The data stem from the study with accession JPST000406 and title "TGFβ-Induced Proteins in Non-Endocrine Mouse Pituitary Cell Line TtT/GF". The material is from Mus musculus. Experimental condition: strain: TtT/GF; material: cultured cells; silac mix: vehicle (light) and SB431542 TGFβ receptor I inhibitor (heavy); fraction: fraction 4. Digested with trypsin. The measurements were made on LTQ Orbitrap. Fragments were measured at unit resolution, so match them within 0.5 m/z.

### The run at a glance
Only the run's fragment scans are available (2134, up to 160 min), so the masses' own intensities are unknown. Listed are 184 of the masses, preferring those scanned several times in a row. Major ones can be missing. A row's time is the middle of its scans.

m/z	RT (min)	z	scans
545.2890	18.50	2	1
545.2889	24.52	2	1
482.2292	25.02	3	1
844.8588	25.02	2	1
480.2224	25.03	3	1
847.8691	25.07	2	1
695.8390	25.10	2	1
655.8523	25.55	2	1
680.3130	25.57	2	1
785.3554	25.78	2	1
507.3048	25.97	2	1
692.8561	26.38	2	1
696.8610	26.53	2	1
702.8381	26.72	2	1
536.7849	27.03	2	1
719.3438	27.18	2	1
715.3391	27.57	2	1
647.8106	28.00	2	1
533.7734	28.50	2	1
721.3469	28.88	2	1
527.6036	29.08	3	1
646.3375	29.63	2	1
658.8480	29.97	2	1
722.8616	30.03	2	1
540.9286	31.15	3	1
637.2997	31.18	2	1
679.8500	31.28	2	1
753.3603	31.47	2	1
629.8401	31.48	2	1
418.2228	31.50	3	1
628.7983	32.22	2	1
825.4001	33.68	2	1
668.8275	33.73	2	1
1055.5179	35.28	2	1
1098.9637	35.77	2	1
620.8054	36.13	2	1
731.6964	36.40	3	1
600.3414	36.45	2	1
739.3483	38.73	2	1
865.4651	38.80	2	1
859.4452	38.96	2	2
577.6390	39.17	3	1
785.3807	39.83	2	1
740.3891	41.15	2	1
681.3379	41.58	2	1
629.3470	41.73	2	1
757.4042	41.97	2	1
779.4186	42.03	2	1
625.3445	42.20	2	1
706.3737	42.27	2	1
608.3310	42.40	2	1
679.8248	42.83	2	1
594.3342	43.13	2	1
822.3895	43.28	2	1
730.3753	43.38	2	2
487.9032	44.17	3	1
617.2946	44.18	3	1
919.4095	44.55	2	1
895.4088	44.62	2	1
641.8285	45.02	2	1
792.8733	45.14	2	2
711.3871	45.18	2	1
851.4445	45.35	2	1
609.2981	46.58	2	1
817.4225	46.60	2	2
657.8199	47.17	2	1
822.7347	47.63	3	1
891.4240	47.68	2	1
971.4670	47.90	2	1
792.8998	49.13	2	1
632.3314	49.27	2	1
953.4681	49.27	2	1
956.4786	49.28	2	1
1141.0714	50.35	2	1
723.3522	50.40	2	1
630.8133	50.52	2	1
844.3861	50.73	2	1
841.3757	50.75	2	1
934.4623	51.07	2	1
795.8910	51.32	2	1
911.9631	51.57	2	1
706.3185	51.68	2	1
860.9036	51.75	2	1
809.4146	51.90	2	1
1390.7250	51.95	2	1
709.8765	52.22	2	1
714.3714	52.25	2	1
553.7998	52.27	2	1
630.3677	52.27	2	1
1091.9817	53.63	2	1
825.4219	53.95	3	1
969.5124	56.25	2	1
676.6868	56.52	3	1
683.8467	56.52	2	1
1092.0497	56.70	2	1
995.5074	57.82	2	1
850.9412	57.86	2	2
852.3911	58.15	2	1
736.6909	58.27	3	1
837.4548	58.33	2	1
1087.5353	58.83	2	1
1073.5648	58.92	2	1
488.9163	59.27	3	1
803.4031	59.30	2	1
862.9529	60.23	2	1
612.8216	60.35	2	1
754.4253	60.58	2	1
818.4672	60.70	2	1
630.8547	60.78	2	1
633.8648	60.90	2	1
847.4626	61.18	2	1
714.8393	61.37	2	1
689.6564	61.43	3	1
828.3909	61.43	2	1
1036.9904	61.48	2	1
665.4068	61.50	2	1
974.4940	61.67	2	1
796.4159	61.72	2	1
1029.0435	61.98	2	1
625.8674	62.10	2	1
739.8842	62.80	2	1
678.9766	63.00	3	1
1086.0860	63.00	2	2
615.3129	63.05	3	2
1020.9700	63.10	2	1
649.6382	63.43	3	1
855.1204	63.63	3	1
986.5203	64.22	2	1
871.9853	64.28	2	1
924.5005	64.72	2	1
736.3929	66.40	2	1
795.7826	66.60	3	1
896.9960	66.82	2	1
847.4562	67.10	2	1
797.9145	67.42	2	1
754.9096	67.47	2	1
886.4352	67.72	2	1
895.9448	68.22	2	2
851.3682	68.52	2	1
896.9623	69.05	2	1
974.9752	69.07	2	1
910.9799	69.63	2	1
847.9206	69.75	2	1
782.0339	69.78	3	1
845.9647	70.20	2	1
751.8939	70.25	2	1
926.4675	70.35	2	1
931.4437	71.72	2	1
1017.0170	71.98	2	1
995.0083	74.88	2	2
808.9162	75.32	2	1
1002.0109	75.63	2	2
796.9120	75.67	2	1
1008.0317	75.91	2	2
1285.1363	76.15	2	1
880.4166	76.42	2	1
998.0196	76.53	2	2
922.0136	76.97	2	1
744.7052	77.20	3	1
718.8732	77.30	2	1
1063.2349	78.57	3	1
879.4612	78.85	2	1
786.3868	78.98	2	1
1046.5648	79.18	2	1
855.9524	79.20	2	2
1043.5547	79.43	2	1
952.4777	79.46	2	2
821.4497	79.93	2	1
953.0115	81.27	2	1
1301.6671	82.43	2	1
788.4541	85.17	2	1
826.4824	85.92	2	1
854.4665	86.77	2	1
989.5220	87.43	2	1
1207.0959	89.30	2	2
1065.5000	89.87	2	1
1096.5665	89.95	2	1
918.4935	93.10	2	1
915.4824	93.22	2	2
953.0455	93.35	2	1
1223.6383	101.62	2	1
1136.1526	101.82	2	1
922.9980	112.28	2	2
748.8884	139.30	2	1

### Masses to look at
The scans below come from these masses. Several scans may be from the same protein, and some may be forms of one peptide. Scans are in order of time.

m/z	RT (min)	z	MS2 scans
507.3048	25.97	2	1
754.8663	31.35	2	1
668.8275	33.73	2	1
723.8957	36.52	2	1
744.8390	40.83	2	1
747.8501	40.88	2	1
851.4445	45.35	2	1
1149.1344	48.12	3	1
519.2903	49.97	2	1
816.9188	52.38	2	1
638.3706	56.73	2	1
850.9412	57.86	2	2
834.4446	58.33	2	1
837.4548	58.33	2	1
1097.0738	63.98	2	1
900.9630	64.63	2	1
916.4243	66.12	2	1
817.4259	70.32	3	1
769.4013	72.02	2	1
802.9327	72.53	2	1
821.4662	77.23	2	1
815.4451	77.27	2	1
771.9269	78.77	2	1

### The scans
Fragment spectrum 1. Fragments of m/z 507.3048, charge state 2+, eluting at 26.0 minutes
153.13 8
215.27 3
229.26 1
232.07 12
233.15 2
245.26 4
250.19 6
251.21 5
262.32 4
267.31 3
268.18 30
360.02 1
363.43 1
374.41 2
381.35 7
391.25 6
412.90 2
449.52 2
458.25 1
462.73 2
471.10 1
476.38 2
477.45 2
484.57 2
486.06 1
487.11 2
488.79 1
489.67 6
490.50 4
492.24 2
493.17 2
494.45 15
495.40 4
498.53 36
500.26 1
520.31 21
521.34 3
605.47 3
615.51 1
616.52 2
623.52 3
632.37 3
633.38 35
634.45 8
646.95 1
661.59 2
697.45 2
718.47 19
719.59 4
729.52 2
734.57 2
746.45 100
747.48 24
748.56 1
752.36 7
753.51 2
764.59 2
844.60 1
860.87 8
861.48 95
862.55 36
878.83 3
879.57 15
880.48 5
ID: VR[+6.0201]EELIDK[+6.0201]
Chance of being right: 99%
From: Isoleucine--tRNA ligase, cytoplasmic (Iars1, Q8BU30)
Assigned peaks: 153.13 -> y1 | 245.26 -> b2-17 | 250.19 -> y2-18 | 262.32 -> b2 | 268.18 -> y2 | 381.35 -> y3 | 391.25 -> b3 | 494.45 -> y4 | 495.40 -> y4 13C | 498.53 -> precursor-18^2 | 520.31 -> b4 | 521.34 -> b4 13C | 623.52 -> y5 | 633.38 -> b5 | 634.45 -> b5 13C | 718.47 -> a6 | 746.45 -> b6 | 747.48 -> b6 13C | 752.36 -> y6 | 753.51 -> y6 13C | 861.48 -> b7 | 862.55 -> b7 13C

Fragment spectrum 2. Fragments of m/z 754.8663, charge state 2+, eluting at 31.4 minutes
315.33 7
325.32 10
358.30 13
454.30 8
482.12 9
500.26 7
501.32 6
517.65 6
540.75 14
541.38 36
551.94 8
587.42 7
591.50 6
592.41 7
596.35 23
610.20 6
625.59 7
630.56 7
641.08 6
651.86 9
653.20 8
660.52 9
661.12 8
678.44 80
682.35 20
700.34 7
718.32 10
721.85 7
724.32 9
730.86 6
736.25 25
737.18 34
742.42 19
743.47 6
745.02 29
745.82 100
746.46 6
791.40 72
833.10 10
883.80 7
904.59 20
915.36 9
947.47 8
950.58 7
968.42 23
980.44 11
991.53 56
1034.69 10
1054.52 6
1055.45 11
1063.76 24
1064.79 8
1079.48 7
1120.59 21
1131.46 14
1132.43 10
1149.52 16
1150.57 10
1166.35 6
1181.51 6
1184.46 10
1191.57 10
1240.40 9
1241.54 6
ID: STEAESILHSEGSR[+6.0201]
Chance of being right: 99%
From: Inactive tyrosine-protein kinase PEAK1 (Peak1, Q69Z38)
Assigned peaks: 325.32 -> y3 | 454.30 -> y4 | 500.26 -> b5-18 | 541.38 -> y5 | 596.35 -> y11^2 | 651.86 -> y12-18^2 | 678.44 -> y6 | 700.34 -> b7-18 | 718.32 -> b7 | 745.82 -> precursor-18^2 | 791.40 -> y7 | 904.59 -> y8 | 950.58 -> b9-18 | 968.42 -> b9 | 991.53 -> y9 | 1055.45 -> b10 | 1120.59 -> y10 | 1184.46 -> b11 | 1191.57 -> y11 | 1241.54 -> b12

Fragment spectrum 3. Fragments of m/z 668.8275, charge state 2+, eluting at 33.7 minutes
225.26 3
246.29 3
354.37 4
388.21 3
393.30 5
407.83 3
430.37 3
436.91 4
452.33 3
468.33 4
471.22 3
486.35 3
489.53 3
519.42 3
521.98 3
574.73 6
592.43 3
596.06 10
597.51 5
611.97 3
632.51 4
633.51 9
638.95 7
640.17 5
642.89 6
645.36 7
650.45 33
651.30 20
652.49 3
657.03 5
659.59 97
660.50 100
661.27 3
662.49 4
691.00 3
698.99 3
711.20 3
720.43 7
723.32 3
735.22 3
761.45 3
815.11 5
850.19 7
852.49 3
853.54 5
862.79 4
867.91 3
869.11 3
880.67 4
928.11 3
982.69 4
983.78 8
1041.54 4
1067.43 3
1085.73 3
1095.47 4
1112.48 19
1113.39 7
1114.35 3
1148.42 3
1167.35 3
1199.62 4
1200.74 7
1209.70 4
ID: HSEMEEAIGTVK[+6.0201]
Chance of being right: 99%
From: Serine/threonine-protein kinase MRCK beta (Cdc42bpb, Q7TT50)
Assigned peaks: 225.26 -> b2 | 393.30 -> y4-17 | 596.06 -> b5-18 | 659.59 -> precursor-18^2 | 723.32 -> y7 | 852.49 -> y8 | 983.78 -> y9 | 1067.43 -> b10-18 | 1095.47 -> y10-17 | 1112.48 -> y10 | 1113.39 -> y10 13C | 1199.62 -> y11

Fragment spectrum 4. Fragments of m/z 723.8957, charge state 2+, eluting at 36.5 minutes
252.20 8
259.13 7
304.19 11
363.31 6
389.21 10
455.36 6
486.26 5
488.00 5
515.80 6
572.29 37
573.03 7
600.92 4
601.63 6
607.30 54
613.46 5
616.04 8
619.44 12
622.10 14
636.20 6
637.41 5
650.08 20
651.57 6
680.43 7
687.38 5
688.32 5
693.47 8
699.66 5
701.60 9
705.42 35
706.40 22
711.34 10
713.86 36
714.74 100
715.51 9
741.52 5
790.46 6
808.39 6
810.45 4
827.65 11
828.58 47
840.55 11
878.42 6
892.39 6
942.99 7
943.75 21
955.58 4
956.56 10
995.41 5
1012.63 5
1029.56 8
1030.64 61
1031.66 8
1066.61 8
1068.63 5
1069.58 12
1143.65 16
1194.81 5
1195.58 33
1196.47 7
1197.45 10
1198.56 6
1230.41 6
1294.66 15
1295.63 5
ID: FGVLSDSK[+6.0201]PEEVK[+6.0201]
Chance of being right: 99%
From: Nuclear pore complex protein Nup153 (Nup153, E9Q3G8)
Assigned peaks: 252.20 -> y2 | 304.19 -> b3 | 363.31 -> y3-18 | 389.21 -> a4 | 486.26 -> b5-18 | 515.80 -> y9^2 | 572.29 -> y10^2 | 607.30 -> y5 | 619.44 -> b6 | 622.10 -> y11^2 | 688.32 -> b7-18 | 706.40 -> b7 | 714.74 -> precursor-18^2 | 741.52 -> y6 | 810.45 -> y7-18 | 828.58 -> y7 | 840.55 -> b8 | 943.75 -> y8 | 1012.63 -> y9-18 | 1030.64 -> y9 | 1031.66 -> y9 13C | 1066.61 -> b10 | 1143.65 -> y10 | 1195.58 -> b11 | 1196.47 -> b11 13C | 1294.66 -> b12 | 1295.63 -> b12 13C

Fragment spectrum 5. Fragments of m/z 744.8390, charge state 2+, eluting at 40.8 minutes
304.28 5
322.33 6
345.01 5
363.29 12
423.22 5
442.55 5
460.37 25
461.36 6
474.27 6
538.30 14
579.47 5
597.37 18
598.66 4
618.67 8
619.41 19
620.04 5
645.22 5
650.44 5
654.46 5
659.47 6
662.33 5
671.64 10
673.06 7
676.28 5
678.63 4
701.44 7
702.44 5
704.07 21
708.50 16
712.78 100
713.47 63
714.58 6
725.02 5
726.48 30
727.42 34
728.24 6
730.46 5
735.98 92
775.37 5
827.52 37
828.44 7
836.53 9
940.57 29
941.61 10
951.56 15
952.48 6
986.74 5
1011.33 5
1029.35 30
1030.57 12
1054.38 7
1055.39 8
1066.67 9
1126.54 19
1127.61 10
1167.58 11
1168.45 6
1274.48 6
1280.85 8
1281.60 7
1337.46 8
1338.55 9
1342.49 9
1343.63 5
ID: FSQWLDDHPSEK
Chance of being right: 99%
From: Conserved oligomeric Golgi complex subunit 5 (Cog5, Q8C0L8)
Assigned peaks: 363.29 -> b3 or y3 | 460.37 -> y4 | 461.36 -> y4 13C | 579.47 -> y5-18 | 597.37 -> y5 | 671.64 -> y11^2 | 735.98 -> precursor-18^2 | 827.52 -> y7 | 828.44 -> y7 13C | 940.57 -> y8 | 941.61 -> y8 13C | 1029.35 -> b8 | 1126.54 -> y9 or b9

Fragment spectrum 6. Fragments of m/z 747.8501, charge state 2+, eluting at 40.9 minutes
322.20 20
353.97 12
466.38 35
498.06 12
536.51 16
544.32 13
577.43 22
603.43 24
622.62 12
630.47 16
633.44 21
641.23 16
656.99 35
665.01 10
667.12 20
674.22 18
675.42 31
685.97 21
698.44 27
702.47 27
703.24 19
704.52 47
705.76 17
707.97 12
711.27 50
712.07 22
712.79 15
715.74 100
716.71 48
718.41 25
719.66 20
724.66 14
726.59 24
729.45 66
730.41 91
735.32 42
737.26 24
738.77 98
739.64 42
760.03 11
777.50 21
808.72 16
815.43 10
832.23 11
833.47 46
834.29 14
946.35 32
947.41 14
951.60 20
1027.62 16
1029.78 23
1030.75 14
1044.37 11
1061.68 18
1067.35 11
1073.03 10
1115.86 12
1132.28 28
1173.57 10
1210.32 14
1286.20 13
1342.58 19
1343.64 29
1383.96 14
Compared with scan 5, this peptide measures about 6.02 Da heavier. Shifted by that mass: that scan's y4 to 466.38, y5 to 603.43, y7 to 833.47, y8 to 946.35.
ID: FSQWLDDHPSEK[+6.0201]
Chance of being right: 99%
From: Conserved oligomeric Golgi complex subunit 5 (Cog5, Q8C0L8)
Assigned peaks: 466.38 -> y4 | 603.43 -> y5 | 718.41 -> y6 | 738.77 -> precursor-18^2 | 777.50 -> b6 | 815.43 -> y7-18 | 833.47 -> y7 | 834.29 -> y7 13C | 946.35 -> y8 | 947.41 -> y8 13C | 1342.58 -> b11

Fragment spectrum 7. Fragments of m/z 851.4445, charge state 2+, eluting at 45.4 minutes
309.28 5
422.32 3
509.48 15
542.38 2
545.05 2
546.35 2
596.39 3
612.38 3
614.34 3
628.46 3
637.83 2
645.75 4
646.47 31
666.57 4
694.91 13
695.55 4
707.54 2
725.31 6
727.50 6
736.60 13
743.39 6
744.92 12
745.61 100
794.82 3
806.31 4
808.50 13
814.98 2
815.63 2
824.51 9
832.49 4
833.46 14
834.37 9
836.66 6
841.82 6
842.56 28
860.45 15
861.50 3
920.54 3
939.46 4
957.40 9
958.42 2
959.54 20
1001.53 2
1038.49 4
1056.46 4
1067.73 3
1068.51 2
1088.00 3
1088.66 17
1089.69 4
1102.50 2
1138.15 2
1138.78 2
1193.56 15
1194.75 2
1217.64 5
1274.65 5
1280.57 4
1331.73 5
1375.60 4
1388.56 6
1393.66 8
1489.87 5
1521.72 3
ID: LVTGGGEEVDVHSLGAR[+6.0201]
Chance of being right: 99%
From: Nucleoredoxin (Nxn, P97346)
Assigned peaks: 309.28 -> y3 | 422.32 -> y4 | 509.48 -> y5 | 545.05 -> y10^2 | 596.39 -> b7-18 | 614.34 -> b7 | 628.46 -> y6-18 | 637.83 -> y12^2 | 646.47 -> y6 | 666.57 -> y13^2 | 694.91 -> y14^2 | 725.31 -> b8-18 | 727.50 -> y7-18 | 736.60 -> y15-18^2 | 743.39 -> b8 | 745.61 -> y7 or y15^2 | 824.51 -> b9-18 | 860.45 -> y8 | 861.50 -> y8 13C | 939.46 -> b10-18 | 957.40 -> b10 | 958.42 -> b10 13C | 959.54 -> y9 | 1038.49 -> b11-18 | 1056.46 -> b11 | 1088.66 -> y10 | 1089.69 -> y10 13C | 1193.56 -> b12 | 1194.75 -> b12 13C | 1217.64 -> y11 | 1274.65 -> y12 | 1280.57 -> b13 | 1331.73 -> y13 | 1375.60 -> b14-18 | 1388.56 -> y14 | 1393.66 -> b14 | 1489.87 -> y15 | 1521.72 -> b16

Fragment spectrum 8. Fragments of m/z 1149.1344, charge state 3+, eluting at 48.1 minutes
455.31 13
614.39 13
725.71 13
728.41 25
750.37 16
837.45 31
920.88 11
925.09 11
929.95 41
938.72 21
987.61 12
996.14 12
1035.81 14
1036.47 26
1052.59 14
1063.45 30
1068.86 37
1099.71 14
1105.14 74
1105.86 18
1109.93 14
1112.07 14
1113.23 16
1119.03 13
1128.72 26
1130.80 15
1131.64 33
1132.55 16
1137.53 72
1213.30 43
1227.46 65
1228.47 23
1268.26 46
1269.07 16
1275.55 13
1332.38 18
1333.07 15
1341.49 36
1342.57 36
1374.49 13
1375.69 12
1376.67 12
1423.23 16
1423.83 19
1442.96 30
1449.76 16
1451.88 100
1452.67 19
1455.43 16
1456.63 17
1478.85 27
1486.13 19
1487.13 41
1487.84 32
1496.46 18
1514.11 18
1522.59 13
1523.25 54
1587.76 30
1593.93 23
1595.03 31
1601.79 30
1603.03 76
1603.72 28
ID: IQC[+57.0215]AAGYEQSEHNVC[+57.0215]QDIDEC[+57.0215]TSGTHNC[+57.0215]R[+6.0201]
Chance of being right: 99%
From: EGF-containing fibulin-like extracellular matrix protein 1 (Efemp1, Q8BPB5)
Assigned peaks: 455.31 -> y3 | 614.39 -> y10^2 or y15-18^3 | 728.41 -> y12^2 | 750.37 -> y6 | 837.45 -> y7 | 929.95 -> y15^2 | 938.72 -> b16^2 or y8 | 996.14 -> b17^2 | 1036.47 -> y17^2 | 1052.59 -> b18^2 | 1068.86 -> y27^3 | 1105.14 -> y18^2 | 1109.93 -> b19^2 | 1213.30 -> y20^2 | 1227.46 -> y10 | 1228.47 -> y10 13C | 1341.49 -> y22^2 | 1342.57 -> y11 | 1374.49 -> b12 | 1375.69 -> b12 13C | 1423.23 -> y23^2 | 1451.88 -> y24^2 | 1455.43 -> y12 | 1456.63 -> y12 13C | 1487.13 -> y25^2 | 1496.46 -> b26^2 | 1522.59 -> y26^2 | 1587.76 -> b14 | 1603.03 -> y27^2

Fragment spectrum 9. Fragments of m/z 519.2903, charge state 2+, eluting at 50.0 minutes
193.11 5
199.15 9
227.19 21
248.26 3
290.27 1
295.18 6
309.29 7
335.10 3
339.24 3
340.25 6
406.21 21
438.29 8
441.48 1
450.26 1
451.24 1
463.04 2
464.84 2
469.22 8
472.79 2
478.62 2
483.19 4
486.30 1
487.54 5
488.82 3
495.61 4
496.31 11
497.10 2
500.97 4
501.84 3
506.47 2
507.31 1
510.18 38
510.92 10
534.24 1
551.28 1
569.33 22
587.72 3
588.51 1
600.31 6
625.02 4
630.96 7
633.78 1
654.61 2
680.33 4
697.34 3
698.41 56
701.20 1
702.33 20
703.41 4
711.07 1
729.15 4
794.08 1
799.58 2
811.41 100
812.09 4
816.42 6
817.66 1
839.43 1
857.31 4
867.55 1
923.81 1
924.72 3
ID: LLIEMEQR[+6.0201]
Chance of being right: 99%
From: Creatine kinase B-type (Ckb, Q04447)
Assigned peaks: 199.15 -> a2 | 227.19 -> b2 | 309.29 -> y2 | 340.25 -> b3 | 406.21 -> y6^2 | 438.29 -> y3 | 469.22 -> b4 | 510.18 -> precursor-18^2 | 569.33 -> y4 | 600.31 -> b5 | 680.33 -> y5-18 | 698.41 -> y5 | 811.41 -> y6 | 857.31 -> b7

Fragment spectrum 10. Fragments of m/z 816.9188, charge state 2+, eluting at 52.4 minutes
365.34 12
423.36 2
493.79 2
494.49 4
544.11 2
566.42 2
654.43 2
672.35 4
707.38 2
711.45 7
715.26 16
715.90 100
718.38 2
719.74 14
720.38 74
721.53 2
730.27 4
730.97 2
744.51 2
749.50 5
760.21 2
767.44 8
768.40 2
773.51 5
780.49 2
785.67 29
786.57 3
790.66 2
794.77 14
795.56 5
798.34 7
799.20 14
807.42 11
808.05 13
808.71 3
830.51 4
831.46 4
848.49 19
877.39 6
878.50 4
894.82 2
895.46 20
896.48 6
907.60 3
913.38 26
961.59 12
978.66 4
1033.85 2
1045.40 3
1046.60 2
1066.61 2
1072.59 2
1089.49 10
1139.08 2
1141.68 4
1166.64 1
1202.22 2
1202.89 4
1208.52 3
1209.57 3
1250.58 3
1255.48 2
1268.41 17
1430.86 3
ID: TTPMLQLQPEEPSR[+6.0201]
Chance of being right: 99%
From: Laminin subunit alpha-5 (Lama5, Q61001)
Assigned peaks: 365.34 -> y3 | 494.49 -> y4 | 654.43 -> b6-18 | 672.35 -> b6 | 715.90 -> y12^2 | 720.38 -> y6 | 721.53 -> y6 13C | 767.44 -> b7-18 | 785.67 -> b7 | 786.57 -> b7 13C | 808.05 -> precursor-18^2 | 830.51 -> y7-18 | 848.49 -> y7 | 895.46 -> b8-18 | 913.38 -> b8 | 961.59 -> y8 | 1089.49 -> y9 | 1250.58 -> b11-18 | 1268.41 -> b11 | 1430.86 -> y12

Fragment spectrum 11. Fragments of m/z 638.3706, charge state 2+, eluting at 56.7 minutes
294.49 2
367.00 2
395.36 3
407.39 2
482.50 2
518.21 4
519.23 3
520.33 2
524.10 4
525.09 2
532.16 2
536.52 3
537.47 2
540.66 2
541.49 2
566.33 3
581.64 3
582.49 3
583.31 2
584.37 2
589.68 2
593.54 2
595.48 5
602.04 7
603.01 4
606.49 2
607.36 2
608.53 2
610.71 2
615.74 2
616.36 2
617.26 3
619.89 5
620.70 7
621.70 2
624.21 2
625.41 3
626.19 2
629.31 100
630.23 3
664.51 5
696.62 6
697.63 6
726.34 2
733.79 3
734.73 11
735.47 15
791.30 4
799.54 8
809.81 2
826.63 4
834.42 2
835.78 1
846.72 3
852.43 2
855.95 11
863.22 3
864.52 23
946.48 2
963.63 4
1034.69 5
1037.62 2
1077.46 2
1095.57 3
ID: QIAVEAQEILR[+6.0201]
Chance of being right: 99%
From: Flotillin-2 (Flot2, Q60634)
Assigned peaks: 395.36 -> b4-17 | 407.39 -> y3 | 536.52 -> y4 | 584.37 -> a6 | 629.31 -> precursor-18^2 | 664.51 -> y5 | 735.47 -> y6 | 864.52 -> y7 | 946.48 -> y8-17 | 963.63 -> y8 | 1034.69 -> y9 | 1095.57 -> b10

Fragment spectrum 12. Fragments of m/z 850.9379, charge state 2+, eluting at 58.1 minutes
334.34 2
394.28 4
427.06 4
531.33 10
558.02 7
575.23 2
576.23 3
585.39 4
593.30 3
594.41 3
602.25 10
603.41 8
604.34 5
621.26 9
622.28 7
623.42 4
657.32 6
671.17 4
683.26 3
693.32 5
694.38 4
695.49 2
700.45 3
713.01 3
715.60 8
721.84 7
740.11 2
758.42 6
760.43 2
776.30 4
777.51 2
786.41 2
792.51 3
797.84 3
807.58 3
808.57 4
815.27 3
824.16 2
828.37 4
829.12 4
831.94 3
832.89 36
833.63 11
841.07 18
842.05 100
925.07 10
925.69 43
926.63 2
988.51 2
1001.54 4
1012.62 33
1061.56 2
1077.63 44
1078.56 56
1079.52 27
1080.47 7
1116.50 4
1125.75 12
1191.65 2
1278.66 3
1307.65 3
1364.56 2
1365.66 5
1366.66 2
ID: EEEGMLSPILAHGGVR[+6.0201]
Chance of being right: 99%
From: AP-1 complex subunit mu-1 (Ap1m1, P35585)
Assigned peaks: 394.28 -> y4 | 427.06 -> b4-18 | 531.33 -> y5 | 576.23 -> b5 | 585.39 -> y6-17 | 602.25 -> y6 | 671.17 -> b6-18 | 715.60 -> y7 | 758.42 -> b7-18 | 776.30 -> b7 | 842.05 -> precursor-18^2 | 925.69 -> y9 | 926.63 -> y9 13C | 1012.62 -> y10 | 1125.75 -> y11 | 1307.65 -> b12 | 1364.56 -> b13

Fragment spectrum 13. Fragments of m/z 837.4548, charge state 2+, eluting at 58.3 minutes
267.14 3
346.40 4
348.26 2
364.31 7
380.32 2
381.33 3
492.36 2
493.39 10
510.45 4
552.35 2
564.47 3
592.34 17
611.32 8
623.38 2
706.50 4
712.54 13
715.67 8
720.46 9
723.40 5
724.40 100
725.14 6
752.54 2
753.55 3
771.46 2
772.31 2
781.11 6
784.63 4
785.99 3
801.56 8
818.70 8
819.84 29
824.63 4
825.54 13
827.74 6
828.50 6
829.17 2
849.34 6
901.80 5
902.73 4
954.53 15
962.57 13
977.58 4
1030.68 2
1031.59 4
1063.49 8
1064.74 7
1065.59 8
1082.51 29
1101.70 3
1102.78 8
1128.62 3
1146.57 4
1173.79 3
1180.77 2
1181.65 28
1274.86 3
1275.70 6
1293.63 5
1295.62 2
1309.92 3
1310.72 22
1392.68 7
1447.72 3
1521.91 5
ID: LLHEVQELTTEVEK[+6.0201]
Chance of being right: 99%
From: Dynactin subunit 2 (Dctn2, Q99KJ8)
Assigned peaks: 346.40 -> b3-18 | 364.31 -> b3 | 381.33 -> y3 | 492.36 -> y4-18 | 493.39 -> b4 | 510.45 -> y4 | 564.47 -> a5 | 592.34 -> b5 | 611.32 -> y5 | 712.54 -> y6 | 720.46 -> b6 | 724.40 -> y12^2 | 781.11 -> y13^2 | 825.54 -> y7 | 849.34 -> b7 | 954.53 -> y8 | 962.57 -> b8 | 1063.49 -> b9 | 1065.59 -> y9-17 | 1082.51 -> y9 | 1146.57 -> b10-18 | 1181.65 -> y10 | 1275.70 -> b11-18 | 1310.72 -> y11 | 1392.68 -> b12 | 1447.72 -> y12 | 1521.91 -> b13

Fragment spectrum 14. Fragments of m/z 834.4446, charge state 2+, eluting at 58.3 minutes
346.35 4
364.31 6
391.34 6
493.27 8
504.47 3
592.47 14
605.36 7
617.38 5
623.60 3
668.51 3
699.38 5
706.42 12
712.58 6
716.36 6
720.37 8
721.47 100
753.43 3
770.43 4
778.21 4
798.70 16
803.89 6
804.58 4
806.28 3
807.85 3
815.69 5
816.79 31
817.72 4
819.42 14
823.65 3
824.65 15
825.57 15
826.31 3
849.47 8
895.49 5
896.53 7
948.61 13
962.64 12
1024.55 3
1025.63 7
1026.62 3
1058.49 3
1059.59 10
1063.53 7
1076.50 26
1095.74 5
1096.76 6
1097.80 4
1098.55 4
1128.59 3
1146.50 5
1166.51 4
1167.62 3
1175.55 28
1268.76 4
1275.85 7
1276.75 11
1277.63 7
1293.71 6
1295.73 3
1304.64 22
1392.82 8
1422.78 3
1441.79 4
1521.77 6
Compared with scan 13, this peptide measures about 6.02 Da lighter. Shared peaks include scan 13's b4, b5, b6, b7, b8, b9, b12 and b13. Moved by the same mass: that scan's y4 to 504.47, y5 to 605.36, y6 to 706.42, y7 to 819.42, y8 to 948.61.
ID: LLHEVQELTTEVEK
Chance of being right: 99%
From: Dynactin subunit 2 (Dctn2, Q99KJ8)
Assigned peaks: 346.35 -> b3-18 | 364.31 -> b3 | 493.27 -> b4 | 504.47 -> y4 | 592.47 -> b5 | 605.36 -> y5 | 706.42 -> y6 | 720.37 -> b6 | 721.47 -> y12^2 | 819.42 -> y7 | 849.47 -> b7 | 948.61 -> y8 | 962.64 -> b8 | 1058.49 -> y9-18 | 1059.59 -> y9-17 | 1063.53 -> b9 | 1076.50 -> y9 | 1146.50 -> b10-18 | 1175.55 -> y10 | 1276.75 -> b11-17 | 1277.63 -> b11-17 13C | 1293.71 -> b11 | 1304.64 -> y11 | 1392.82 -> b12 | 1441.79 -> y12 | 1521.77 -> b13

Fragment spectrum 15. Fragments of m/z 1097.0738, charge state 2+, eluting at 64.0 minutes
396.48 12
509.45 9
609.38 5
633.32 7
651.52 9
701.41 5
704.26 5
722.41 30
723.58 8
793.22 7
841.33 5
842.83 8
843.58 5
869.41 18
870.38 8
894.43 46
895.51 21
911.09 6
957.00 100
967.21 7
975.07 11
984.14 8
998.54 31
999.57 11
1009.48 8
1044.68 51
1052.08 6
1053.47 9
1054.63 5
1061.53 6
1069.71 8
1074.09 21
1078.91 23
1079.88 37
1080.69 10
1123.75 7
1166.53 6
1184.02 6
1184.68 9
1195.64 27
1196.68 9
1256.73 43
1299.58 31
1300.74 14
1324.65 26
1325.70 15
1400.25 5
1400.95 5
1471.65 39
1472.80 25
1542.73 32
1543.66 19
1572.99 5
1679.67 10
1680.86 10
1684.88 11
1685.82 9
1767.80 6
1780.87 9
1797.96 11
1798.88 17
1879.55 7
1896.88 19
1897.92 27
ID: LLEASHAFEVSDTGNLIVSGK[+6.0201]
Chance of being right: 99%
From: Fatty acid synthase (Fasn, P19096)
Assigned peaks: 396.48 -> y4 | 509.45 -> y5 | 633.32 -> b6-18 | 651.52 -> b6 | 704.26 -> b7-18 | 722.41 -> b7 | 723.58 -> b7 13C | 793.22 -> y8 | 841.33 -> a8 | 842.83 -> b16^2 | 869.41 -> b8 | 870.38 -> b8 13C | 894.43 -> y9 | 895.51 -> y9 13C | 975.07 -> y19-18^2 | 998.54 -> b9 | 999.57 -> b9 13C | 1009.48 -> y10 | 1166.53 -> b11-18 | 1184.68 -> b11 | 1195.64 -> y12 | 1196.68 -> y12 13C | 1299.58 -> b12 | 1300.74 -> b12 13C | 1324.65 -> y13 | 1325.70 -> y13 13C | 1471.65 -> y14 | 1472.80 -> y14 13C | 1542.73 -> y15 | 1543.66 -> y15 13C | 1679.67 -> y16 | 1680.86 -> y16 13C | 1684.88 -> b16 | 1685.82 -> b16 13C | 1780.87 -> b17-17 | 1797.96 -> b17 | 1896.88 -> b18 | 1897.92 -> b18 13C

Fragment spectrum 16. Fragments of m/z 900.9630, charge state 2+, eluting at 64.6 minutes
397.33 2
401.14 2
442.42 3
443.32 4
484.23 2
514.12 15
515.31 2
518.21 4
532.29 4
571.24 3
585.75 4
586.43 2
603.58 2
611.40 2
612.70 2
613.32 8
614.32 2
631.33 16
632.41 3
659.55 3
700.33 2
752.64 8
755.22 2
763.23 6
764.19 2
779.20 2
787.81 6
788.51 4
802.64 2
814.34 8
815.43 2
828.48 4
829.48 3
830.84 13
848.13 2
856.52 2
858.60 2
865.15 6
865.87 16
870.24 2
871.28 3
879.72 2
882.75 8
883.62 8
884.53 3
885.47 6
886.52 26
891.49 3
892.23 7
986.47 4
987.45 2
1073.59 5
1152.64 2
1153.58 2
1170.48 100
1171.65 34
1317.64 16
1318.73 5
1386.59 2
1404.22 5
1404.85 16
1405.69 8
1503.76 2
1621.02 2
ID: IIAVSFPSTANEENFR[+6.0201]
Chance of being right: 99%
From: Tensin-1 (Tns1, E9Q0S6)
Assigned peaks: 397.33 -> b4 | 442.42 -> y3 | 484.23 -> b5 | 571.24 -> y4 | 585.75 -> y10^2 | 613.32 -> b6-18 | 614.32 -> b6-18 13C | 631.33 -> b6 | 632.41 -> b6 13C | 659.55 -> y11^2 | 752.64 -> y13^2 | 787.81 -> y14^2 | 814.34 -> y6 | 885.47 -> y7 | 986.47 -> y8 | 1152.64 -> y10-18 | 1170.48 -> y10 | 1171.65 -> y10 13C | 1317.64 -> y11 | 1318.73 -> y11 13C | 1386.59 -> y12-18 | 1404.85 -> y12 | 1405.69 -> y12 13C

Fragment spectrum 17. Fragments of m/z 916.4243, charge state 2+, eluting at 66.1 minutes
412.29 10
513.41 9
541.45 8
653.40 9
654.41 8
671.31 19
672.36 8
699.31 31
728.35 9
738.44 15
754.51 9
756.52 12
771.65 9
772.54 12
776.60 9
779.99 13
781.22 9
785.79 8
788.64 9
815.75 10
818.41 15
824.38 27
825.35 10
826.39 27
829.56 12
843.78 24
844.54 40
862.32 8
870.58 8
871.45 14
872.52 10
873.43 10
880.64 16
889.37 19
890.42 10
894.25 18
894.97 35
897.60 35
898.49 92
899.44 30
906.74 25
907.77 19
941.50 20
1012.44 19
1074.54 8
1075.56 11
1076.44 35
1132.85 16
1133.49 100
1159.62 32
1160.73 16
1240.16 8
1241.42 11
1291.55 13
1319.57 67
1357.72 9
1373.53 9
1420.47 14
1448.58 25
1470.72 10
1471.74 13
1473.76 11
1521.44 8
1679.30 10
ID: ALAQEWGC[+57.0215]PFMETSAK[+6.0201]
Chance of being right: 99%
From: Ras-related protein Rap-2c (Rap2c, Q8BU31)
Assigned peaks: 412.29 -> y4 | 671.31 -> a6 | 699.31 -> b6 | 728.35 -> a7 | 779.99 -> y13-18^2 | 824.38 -> y14^2 | 1076.44 -> y9 | 1133.49 -> y10 | 1291.55 -> b11 | 1319.57 -> y11 | 1420.47 -> b12 | 1448.58 -> y12 | 1521.44 -> b13

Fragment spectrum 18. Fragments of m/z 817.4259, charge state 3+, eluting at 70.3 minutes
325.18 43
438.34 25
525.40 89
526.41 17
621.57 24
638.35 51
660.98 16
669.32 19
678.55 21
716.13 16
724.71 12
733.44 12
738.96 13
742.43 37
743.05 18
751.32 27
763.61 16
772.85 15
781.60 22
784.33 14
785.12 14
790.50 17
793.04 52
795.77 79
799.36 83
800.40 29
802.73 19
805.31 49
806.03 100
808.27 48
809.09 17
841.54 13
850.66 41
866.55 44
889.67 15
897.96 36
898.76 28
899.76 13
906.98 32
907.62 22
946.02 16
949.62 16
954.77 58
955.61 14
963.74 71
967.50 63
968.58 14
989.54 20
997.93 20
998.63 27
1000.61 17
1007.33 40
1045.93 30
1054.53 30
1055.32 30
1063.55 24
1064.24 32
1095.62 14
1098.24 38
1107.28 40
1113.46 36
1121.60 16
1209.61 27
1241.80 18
ID: LSVFHGETEIQNQTDLLSLSGR[+6.0201]
Chance of being right: 99%
From: Isoleucine--tRNA ligase, cytoplasmic (Iars1, Q8BU30)
Assigned peaks: 325.18 -> y3 | 438.34 -> y4 | 525.40 -> y5 | 526.41 -> y5 13C | 621.57 -> b11^2 | 638.35 -> y6 | 669.32 -> y12^2 or b12-18^2 | 678.55 -> b12^2 | 733.44 -> y7-18 or b13-18^2 | 742.43 -> b13^2 | 790.50 -> y14^2 | 793.04 -> b14^2 | 850.66 -> b15^2 | 866.55 -> y8 | 897.96 -> b16-18^2 | 906.98 -> b16^2 | 963.74 -> b17^2 | 967.50 -> y9 | 968.58 -> y9 13C | 997.93 -> b18-18^2 | 1007.33 -> b18^2 | 1054.53 -> b19-18^2 | 1063.55 -> b19^2 | 1095.62 -> y10 | 1107.28 -> b20^2 | 1113.46 -> b10 | 1209.61 -> y11

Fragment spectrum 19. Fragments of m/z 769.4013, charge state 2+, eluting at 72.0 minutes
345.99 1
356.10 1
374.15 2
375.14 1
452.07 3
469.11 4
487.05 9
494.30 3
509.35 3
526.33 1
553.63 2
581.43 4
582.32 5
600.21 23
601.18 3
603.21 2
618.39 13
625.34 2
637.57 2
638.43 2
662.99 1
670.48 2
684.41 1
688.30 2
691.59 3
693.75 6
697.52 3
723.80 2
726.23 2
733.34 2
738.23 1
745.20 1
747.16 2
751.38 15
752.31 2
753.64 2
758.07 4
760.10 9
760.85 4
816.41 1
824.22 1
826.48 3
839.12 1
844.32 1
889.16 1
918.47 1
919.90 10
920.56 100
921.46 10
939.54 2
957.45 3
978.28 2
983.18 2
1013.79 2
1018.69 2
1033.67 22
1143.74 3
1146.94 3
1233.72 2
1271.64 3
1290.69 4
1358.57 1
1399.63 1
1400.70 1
ID: SC[+57.0215]GSLLPELSLAER[+6.0201]
Chance of being right: 99%
From: Leucine-rich PPR motif-containing protein, mitochondrial (Lrpprc, Q6PB66)
Assigned peaks: 494.30 -> y4 | 581.43 -> y5 | 600.21 -> b6-18 | 601.18 -> b6-18 13C | 618.39 -> b6 | 697.52 -> b7-18 | 760.10 -> precursor-18^2 | 826.48 -> b8-18 | 920.56 -> y8 | 921.46 -> y8 13C | 957.45 -> b9 | 1033.67 -> y9 | 1290.69 -> y12

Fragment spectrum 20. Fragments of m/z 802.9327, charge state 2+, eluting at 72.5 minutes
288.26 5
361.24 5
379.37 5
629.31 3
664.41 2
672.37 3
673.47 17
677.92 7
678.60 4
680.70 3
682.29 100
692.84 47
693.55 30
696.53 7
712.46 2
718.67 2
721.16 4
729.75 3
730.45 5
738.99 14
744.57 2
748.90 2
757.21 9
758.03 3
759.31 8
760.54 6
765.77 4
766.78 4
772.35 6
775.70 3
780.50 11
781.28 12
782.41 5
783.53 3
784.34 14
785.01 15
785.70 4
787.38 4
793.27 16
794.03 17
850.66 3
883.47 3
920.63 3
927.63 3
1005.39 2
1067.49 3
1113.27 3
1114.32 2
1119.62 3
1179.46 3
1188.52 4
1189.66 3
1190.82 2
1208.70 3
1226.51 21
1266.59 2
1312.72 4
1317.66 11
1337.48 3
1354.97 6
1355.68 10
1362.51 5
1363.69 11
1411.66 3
ID: GALPSGTTIEWLEPK[+6.0201]
Chance of being right: 99%
From: Oxysterol-binding protein-related protein 11 (Osbpl11, Q8CI95)
Assigned peaks: 361.24 -> y3-18 | 673.47 -> y12-18^2 | 682.29 -> y12^2 | 738.99 -> y13^2 | 780.50 -> b9-18 | 794.03 -> precursor-18^2 | 920.63 -> y7 | 1179.46 -> y10 | 1208.70 -> b12-18 | 1226.51 -> b12 | 1266.59 -> y11 | 1337.48 -> b13-18 | 1355.68 -> b13 | 1363.69 -> y12

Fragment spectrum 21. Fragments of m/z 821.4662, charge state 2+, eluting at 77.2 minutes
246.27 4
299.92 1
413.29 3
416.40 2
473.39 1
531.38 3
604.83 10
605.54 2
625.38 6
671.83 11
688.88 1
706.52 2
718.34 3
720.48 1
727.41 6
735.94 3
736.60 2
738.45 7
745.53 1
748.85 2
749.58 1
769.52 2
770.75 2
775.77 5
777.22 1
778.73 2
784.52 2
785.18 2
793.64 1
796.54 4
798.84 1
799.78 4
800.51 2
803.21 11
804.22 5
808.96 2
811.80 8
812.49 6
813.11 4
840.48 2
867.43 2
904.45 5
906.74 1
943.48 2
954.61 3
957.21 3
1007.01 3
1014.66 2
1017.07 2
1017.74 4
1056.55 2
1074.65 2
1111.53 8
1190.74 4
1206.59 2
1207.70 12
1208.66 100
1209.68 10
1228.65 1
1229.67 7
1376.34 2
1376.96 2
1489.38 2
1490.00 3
ID: GIEK[+6.0201]PPFELPDFIK[+6.0201]
Chance of being right: 99%
From: Splicing factor 3B subunit 2 (Sf3b2, Q3UJB0)
Assigned peaks: 413.29 -> y3 | 531.38 -> b5 | 604.83 -> y10^2 | 625.38 -> y5 | 671.83 -> y11^2 | 727.41 -> y12-18^2 | 738.45 -> y6 | 812.49 -> precursor-18^2 | 867.43 -> y7 | 904.45 -> b8 | 1017.74 -> b9 | 1111.53 -> y9 | 1190.74 -> y10-18 | 1208.66 -> y10 | 1209.68 -> y10 13C | 1229.67 -> b11 | 1490.00 -> b13

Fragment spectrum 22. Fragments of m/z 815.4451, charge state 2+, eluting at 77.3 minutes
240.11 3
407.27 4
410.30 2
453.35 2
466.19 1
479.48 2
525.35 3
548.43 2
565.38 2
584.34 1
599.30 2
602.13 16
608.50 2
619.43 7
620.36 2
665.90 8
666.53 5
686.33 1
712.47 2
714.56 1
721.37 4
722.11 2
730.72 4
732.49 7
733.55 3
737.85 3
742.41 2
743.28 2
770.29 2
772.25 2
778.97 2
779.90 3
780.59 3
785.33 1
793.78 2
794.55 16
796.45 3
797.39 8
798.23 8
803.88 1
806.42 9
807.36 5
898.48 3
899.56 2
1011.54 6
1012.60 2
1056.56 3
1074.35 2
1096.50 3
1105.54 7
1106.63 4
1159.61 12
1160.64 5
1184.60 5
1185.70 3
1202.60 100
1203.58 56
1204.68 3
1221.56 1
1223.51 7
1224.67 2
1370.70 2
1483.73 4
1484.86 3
ID: GIEKPPFELPDFIK
Chance of being right: 99%
From: Splicing factor 3B subunit 2 (Sf3b2, Q3UJB0)
Assigned peaks: 407.27 -> y3 | 410.30 -> b4-18 | 525.35 -> b5 | 602.13 -> y10^2 | 619.43 -> y5 | 620.36 -> y5 13C | 665.90 -> y11^2 | 721.37 -> y12-18^2 | 732.49 -> y6 | 733.55 -> y6 13C | 806.42 -> precursor-18^2 | 898.48 -> b8 | 899.56 -> b8 13C | 1011.54 -> b9 | 1012.60 -> b9 13C | 1105.54 -> y9 | 1106.63 -> y9 13C | 1184.60 -> y10-18 | 1202.60 -> y10 | 1203.58 -> y10 13C | 1223.51 -> b11 | 1224.67 -> b11 13C | 1370.70 -> b12 | 1483.73 -> b13 | 1484.86 -> b13 13C

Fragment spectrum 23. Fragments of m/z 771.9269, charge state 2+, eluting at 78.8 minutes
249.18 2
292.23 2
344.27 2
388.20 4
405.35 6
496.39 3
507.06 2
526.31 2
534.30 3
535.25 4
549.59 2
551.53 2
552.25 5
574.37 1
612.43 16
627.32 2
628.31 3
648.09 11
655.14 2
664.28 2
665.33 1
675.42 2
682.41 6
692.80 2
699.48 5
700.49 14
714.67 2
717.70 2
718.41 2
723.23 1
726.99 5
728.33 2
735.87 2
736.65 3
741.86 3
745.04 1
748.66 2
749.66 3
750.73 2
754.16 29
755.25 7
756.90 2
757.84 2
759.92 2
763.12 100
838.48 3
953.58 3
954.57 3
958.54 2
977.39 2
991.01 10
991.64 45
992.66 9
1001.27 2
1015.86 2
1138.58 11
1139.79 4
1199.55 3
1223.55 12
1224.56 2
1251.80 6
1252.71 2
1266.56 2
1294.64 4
ID: QYLFPETLVIGEK[+6.0201]
Chance of being right: 60%
From: Alpha-1,6-mannosyl-glycoprotein 2-beta-N-acetylglucosaminyltransferase (Mgat2, Q921V5), if the peptide is right
Assigned peaks: 388.20 -> b3-17 | 405.35 -> b3 | 496.39 -> y9^2 | 535.25 -> b4-17 | 552.25 -> b4 | 763.12 -> precursor-18^2 | 991.64 -> y9 | 1138.58 -> y10 | 1251.80 -> y11 | 1252.71 -> y11 13C

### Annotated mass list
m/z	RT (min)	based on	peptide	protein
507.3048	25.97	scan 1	VR[+6.0201]EELIDK[+6.0201]	Iars1
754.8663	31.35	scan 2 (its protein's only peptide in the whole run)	STEAESILHSEGSR[+6.0201]	Peak1 (rests on one peptide)
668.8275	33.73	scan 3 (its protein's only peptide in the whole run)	HSEMEEAIGTVK[+6.0201]	Cdc42bpb (rests on one peptide)
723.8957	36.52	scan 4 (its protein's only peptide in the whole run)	FGVLSDSK[+6.0201]PEEVK[+6.0201]	Nup153 (rests on one peptide)
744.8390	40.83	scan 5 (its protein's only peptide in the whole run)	FSQWLDDHPSEK	Cog5 (rests on one peptide)
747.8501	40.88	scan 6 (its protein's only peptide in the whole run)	FSQWLDDHPSEK[+6.0201]	Cog5 (rests on one peptide)
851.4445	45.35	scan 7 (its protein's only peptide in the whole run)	LVTGGGEEVDVHSLGAR[+6.0201]	Nxn (rests on one peptide)
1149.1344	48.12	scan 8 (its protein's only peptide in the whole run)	IQC[+57.0215]AAGYEQSEHNVC[+57.0215]QDIDEC[+57.0215]TSGTHNC[+57.0215]R[+6.0201]	Efemp1 (rests on one peptide)
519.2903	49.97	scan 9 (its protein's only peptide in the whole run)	LLIEMEQR[+6.0201]	Ckb (rests on one peptide)
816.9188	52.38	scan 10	TTPMLQLQPEEPSR[+6.0201]	Lama5
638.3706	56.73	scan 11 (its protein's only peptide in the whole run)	QIAVEAQEILR[+6.0201]	Flot2 (rests on one peptide)
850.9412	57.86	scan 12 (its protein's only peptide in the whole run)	EEEGMLSPILAHGGVR[+6.0201]	Ap1m1 (rests on one peptide)
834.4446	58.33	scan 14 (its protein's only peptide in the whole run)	LLHEVQELTTEVEK	Dctn2 (rests on one peptide)
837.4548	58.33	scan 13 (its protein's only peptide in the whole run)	LLHEVQELTTEVEK[+6.0201]	Dctn2 (rests on one peptide)
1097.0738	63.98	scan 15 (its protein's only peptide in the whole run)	LLEASHAFEVSDTGNLIVSGK[+6.0201]	Fasn (rests on one peptide)
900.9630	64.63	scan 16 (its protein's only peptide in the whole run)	IIAVSFPSTANEENFR[+6.0201]	Tns1 (rests on one peptide)
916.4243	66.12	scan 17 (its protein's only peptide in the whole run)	ALAQEWGC[+57.0215]PFMETSAK[+6.0201]	Rap2c (rests on one peptide)
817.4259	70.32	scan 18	LSVFHGETEIQNQTDLLSLSGR[+6.0201]	Iars1
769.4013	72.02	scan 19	SC[+57.0215]GSLLPELSLAER[+6.0201]	Lrpprc
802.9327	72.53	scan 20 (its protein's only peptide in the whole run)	GALPSGTTIEWLEPK[+6.0201]	Osbpl11 (rests on one peptide)
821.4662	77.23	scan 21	GIEK[+6.0201]PPFELPDFIK[+6.0201]	Sf3b2
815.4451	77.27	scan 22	GIEKPPFELPDFIK	Sf3b2
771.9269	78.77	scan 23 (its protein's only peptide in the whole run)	QYLFPETLVIGEK[+6.0201] (uncertain)	Mgat2, if the peptide is right (rests on one peptide)

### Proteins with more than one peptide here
- Scans 1 and 18: 2 peptides of Isoleucine--tRNA ligase, cytoplasmic (Iars1, Q8BU30). These scans cover residues 809-816 and 1129-1150 of its 1262 residues.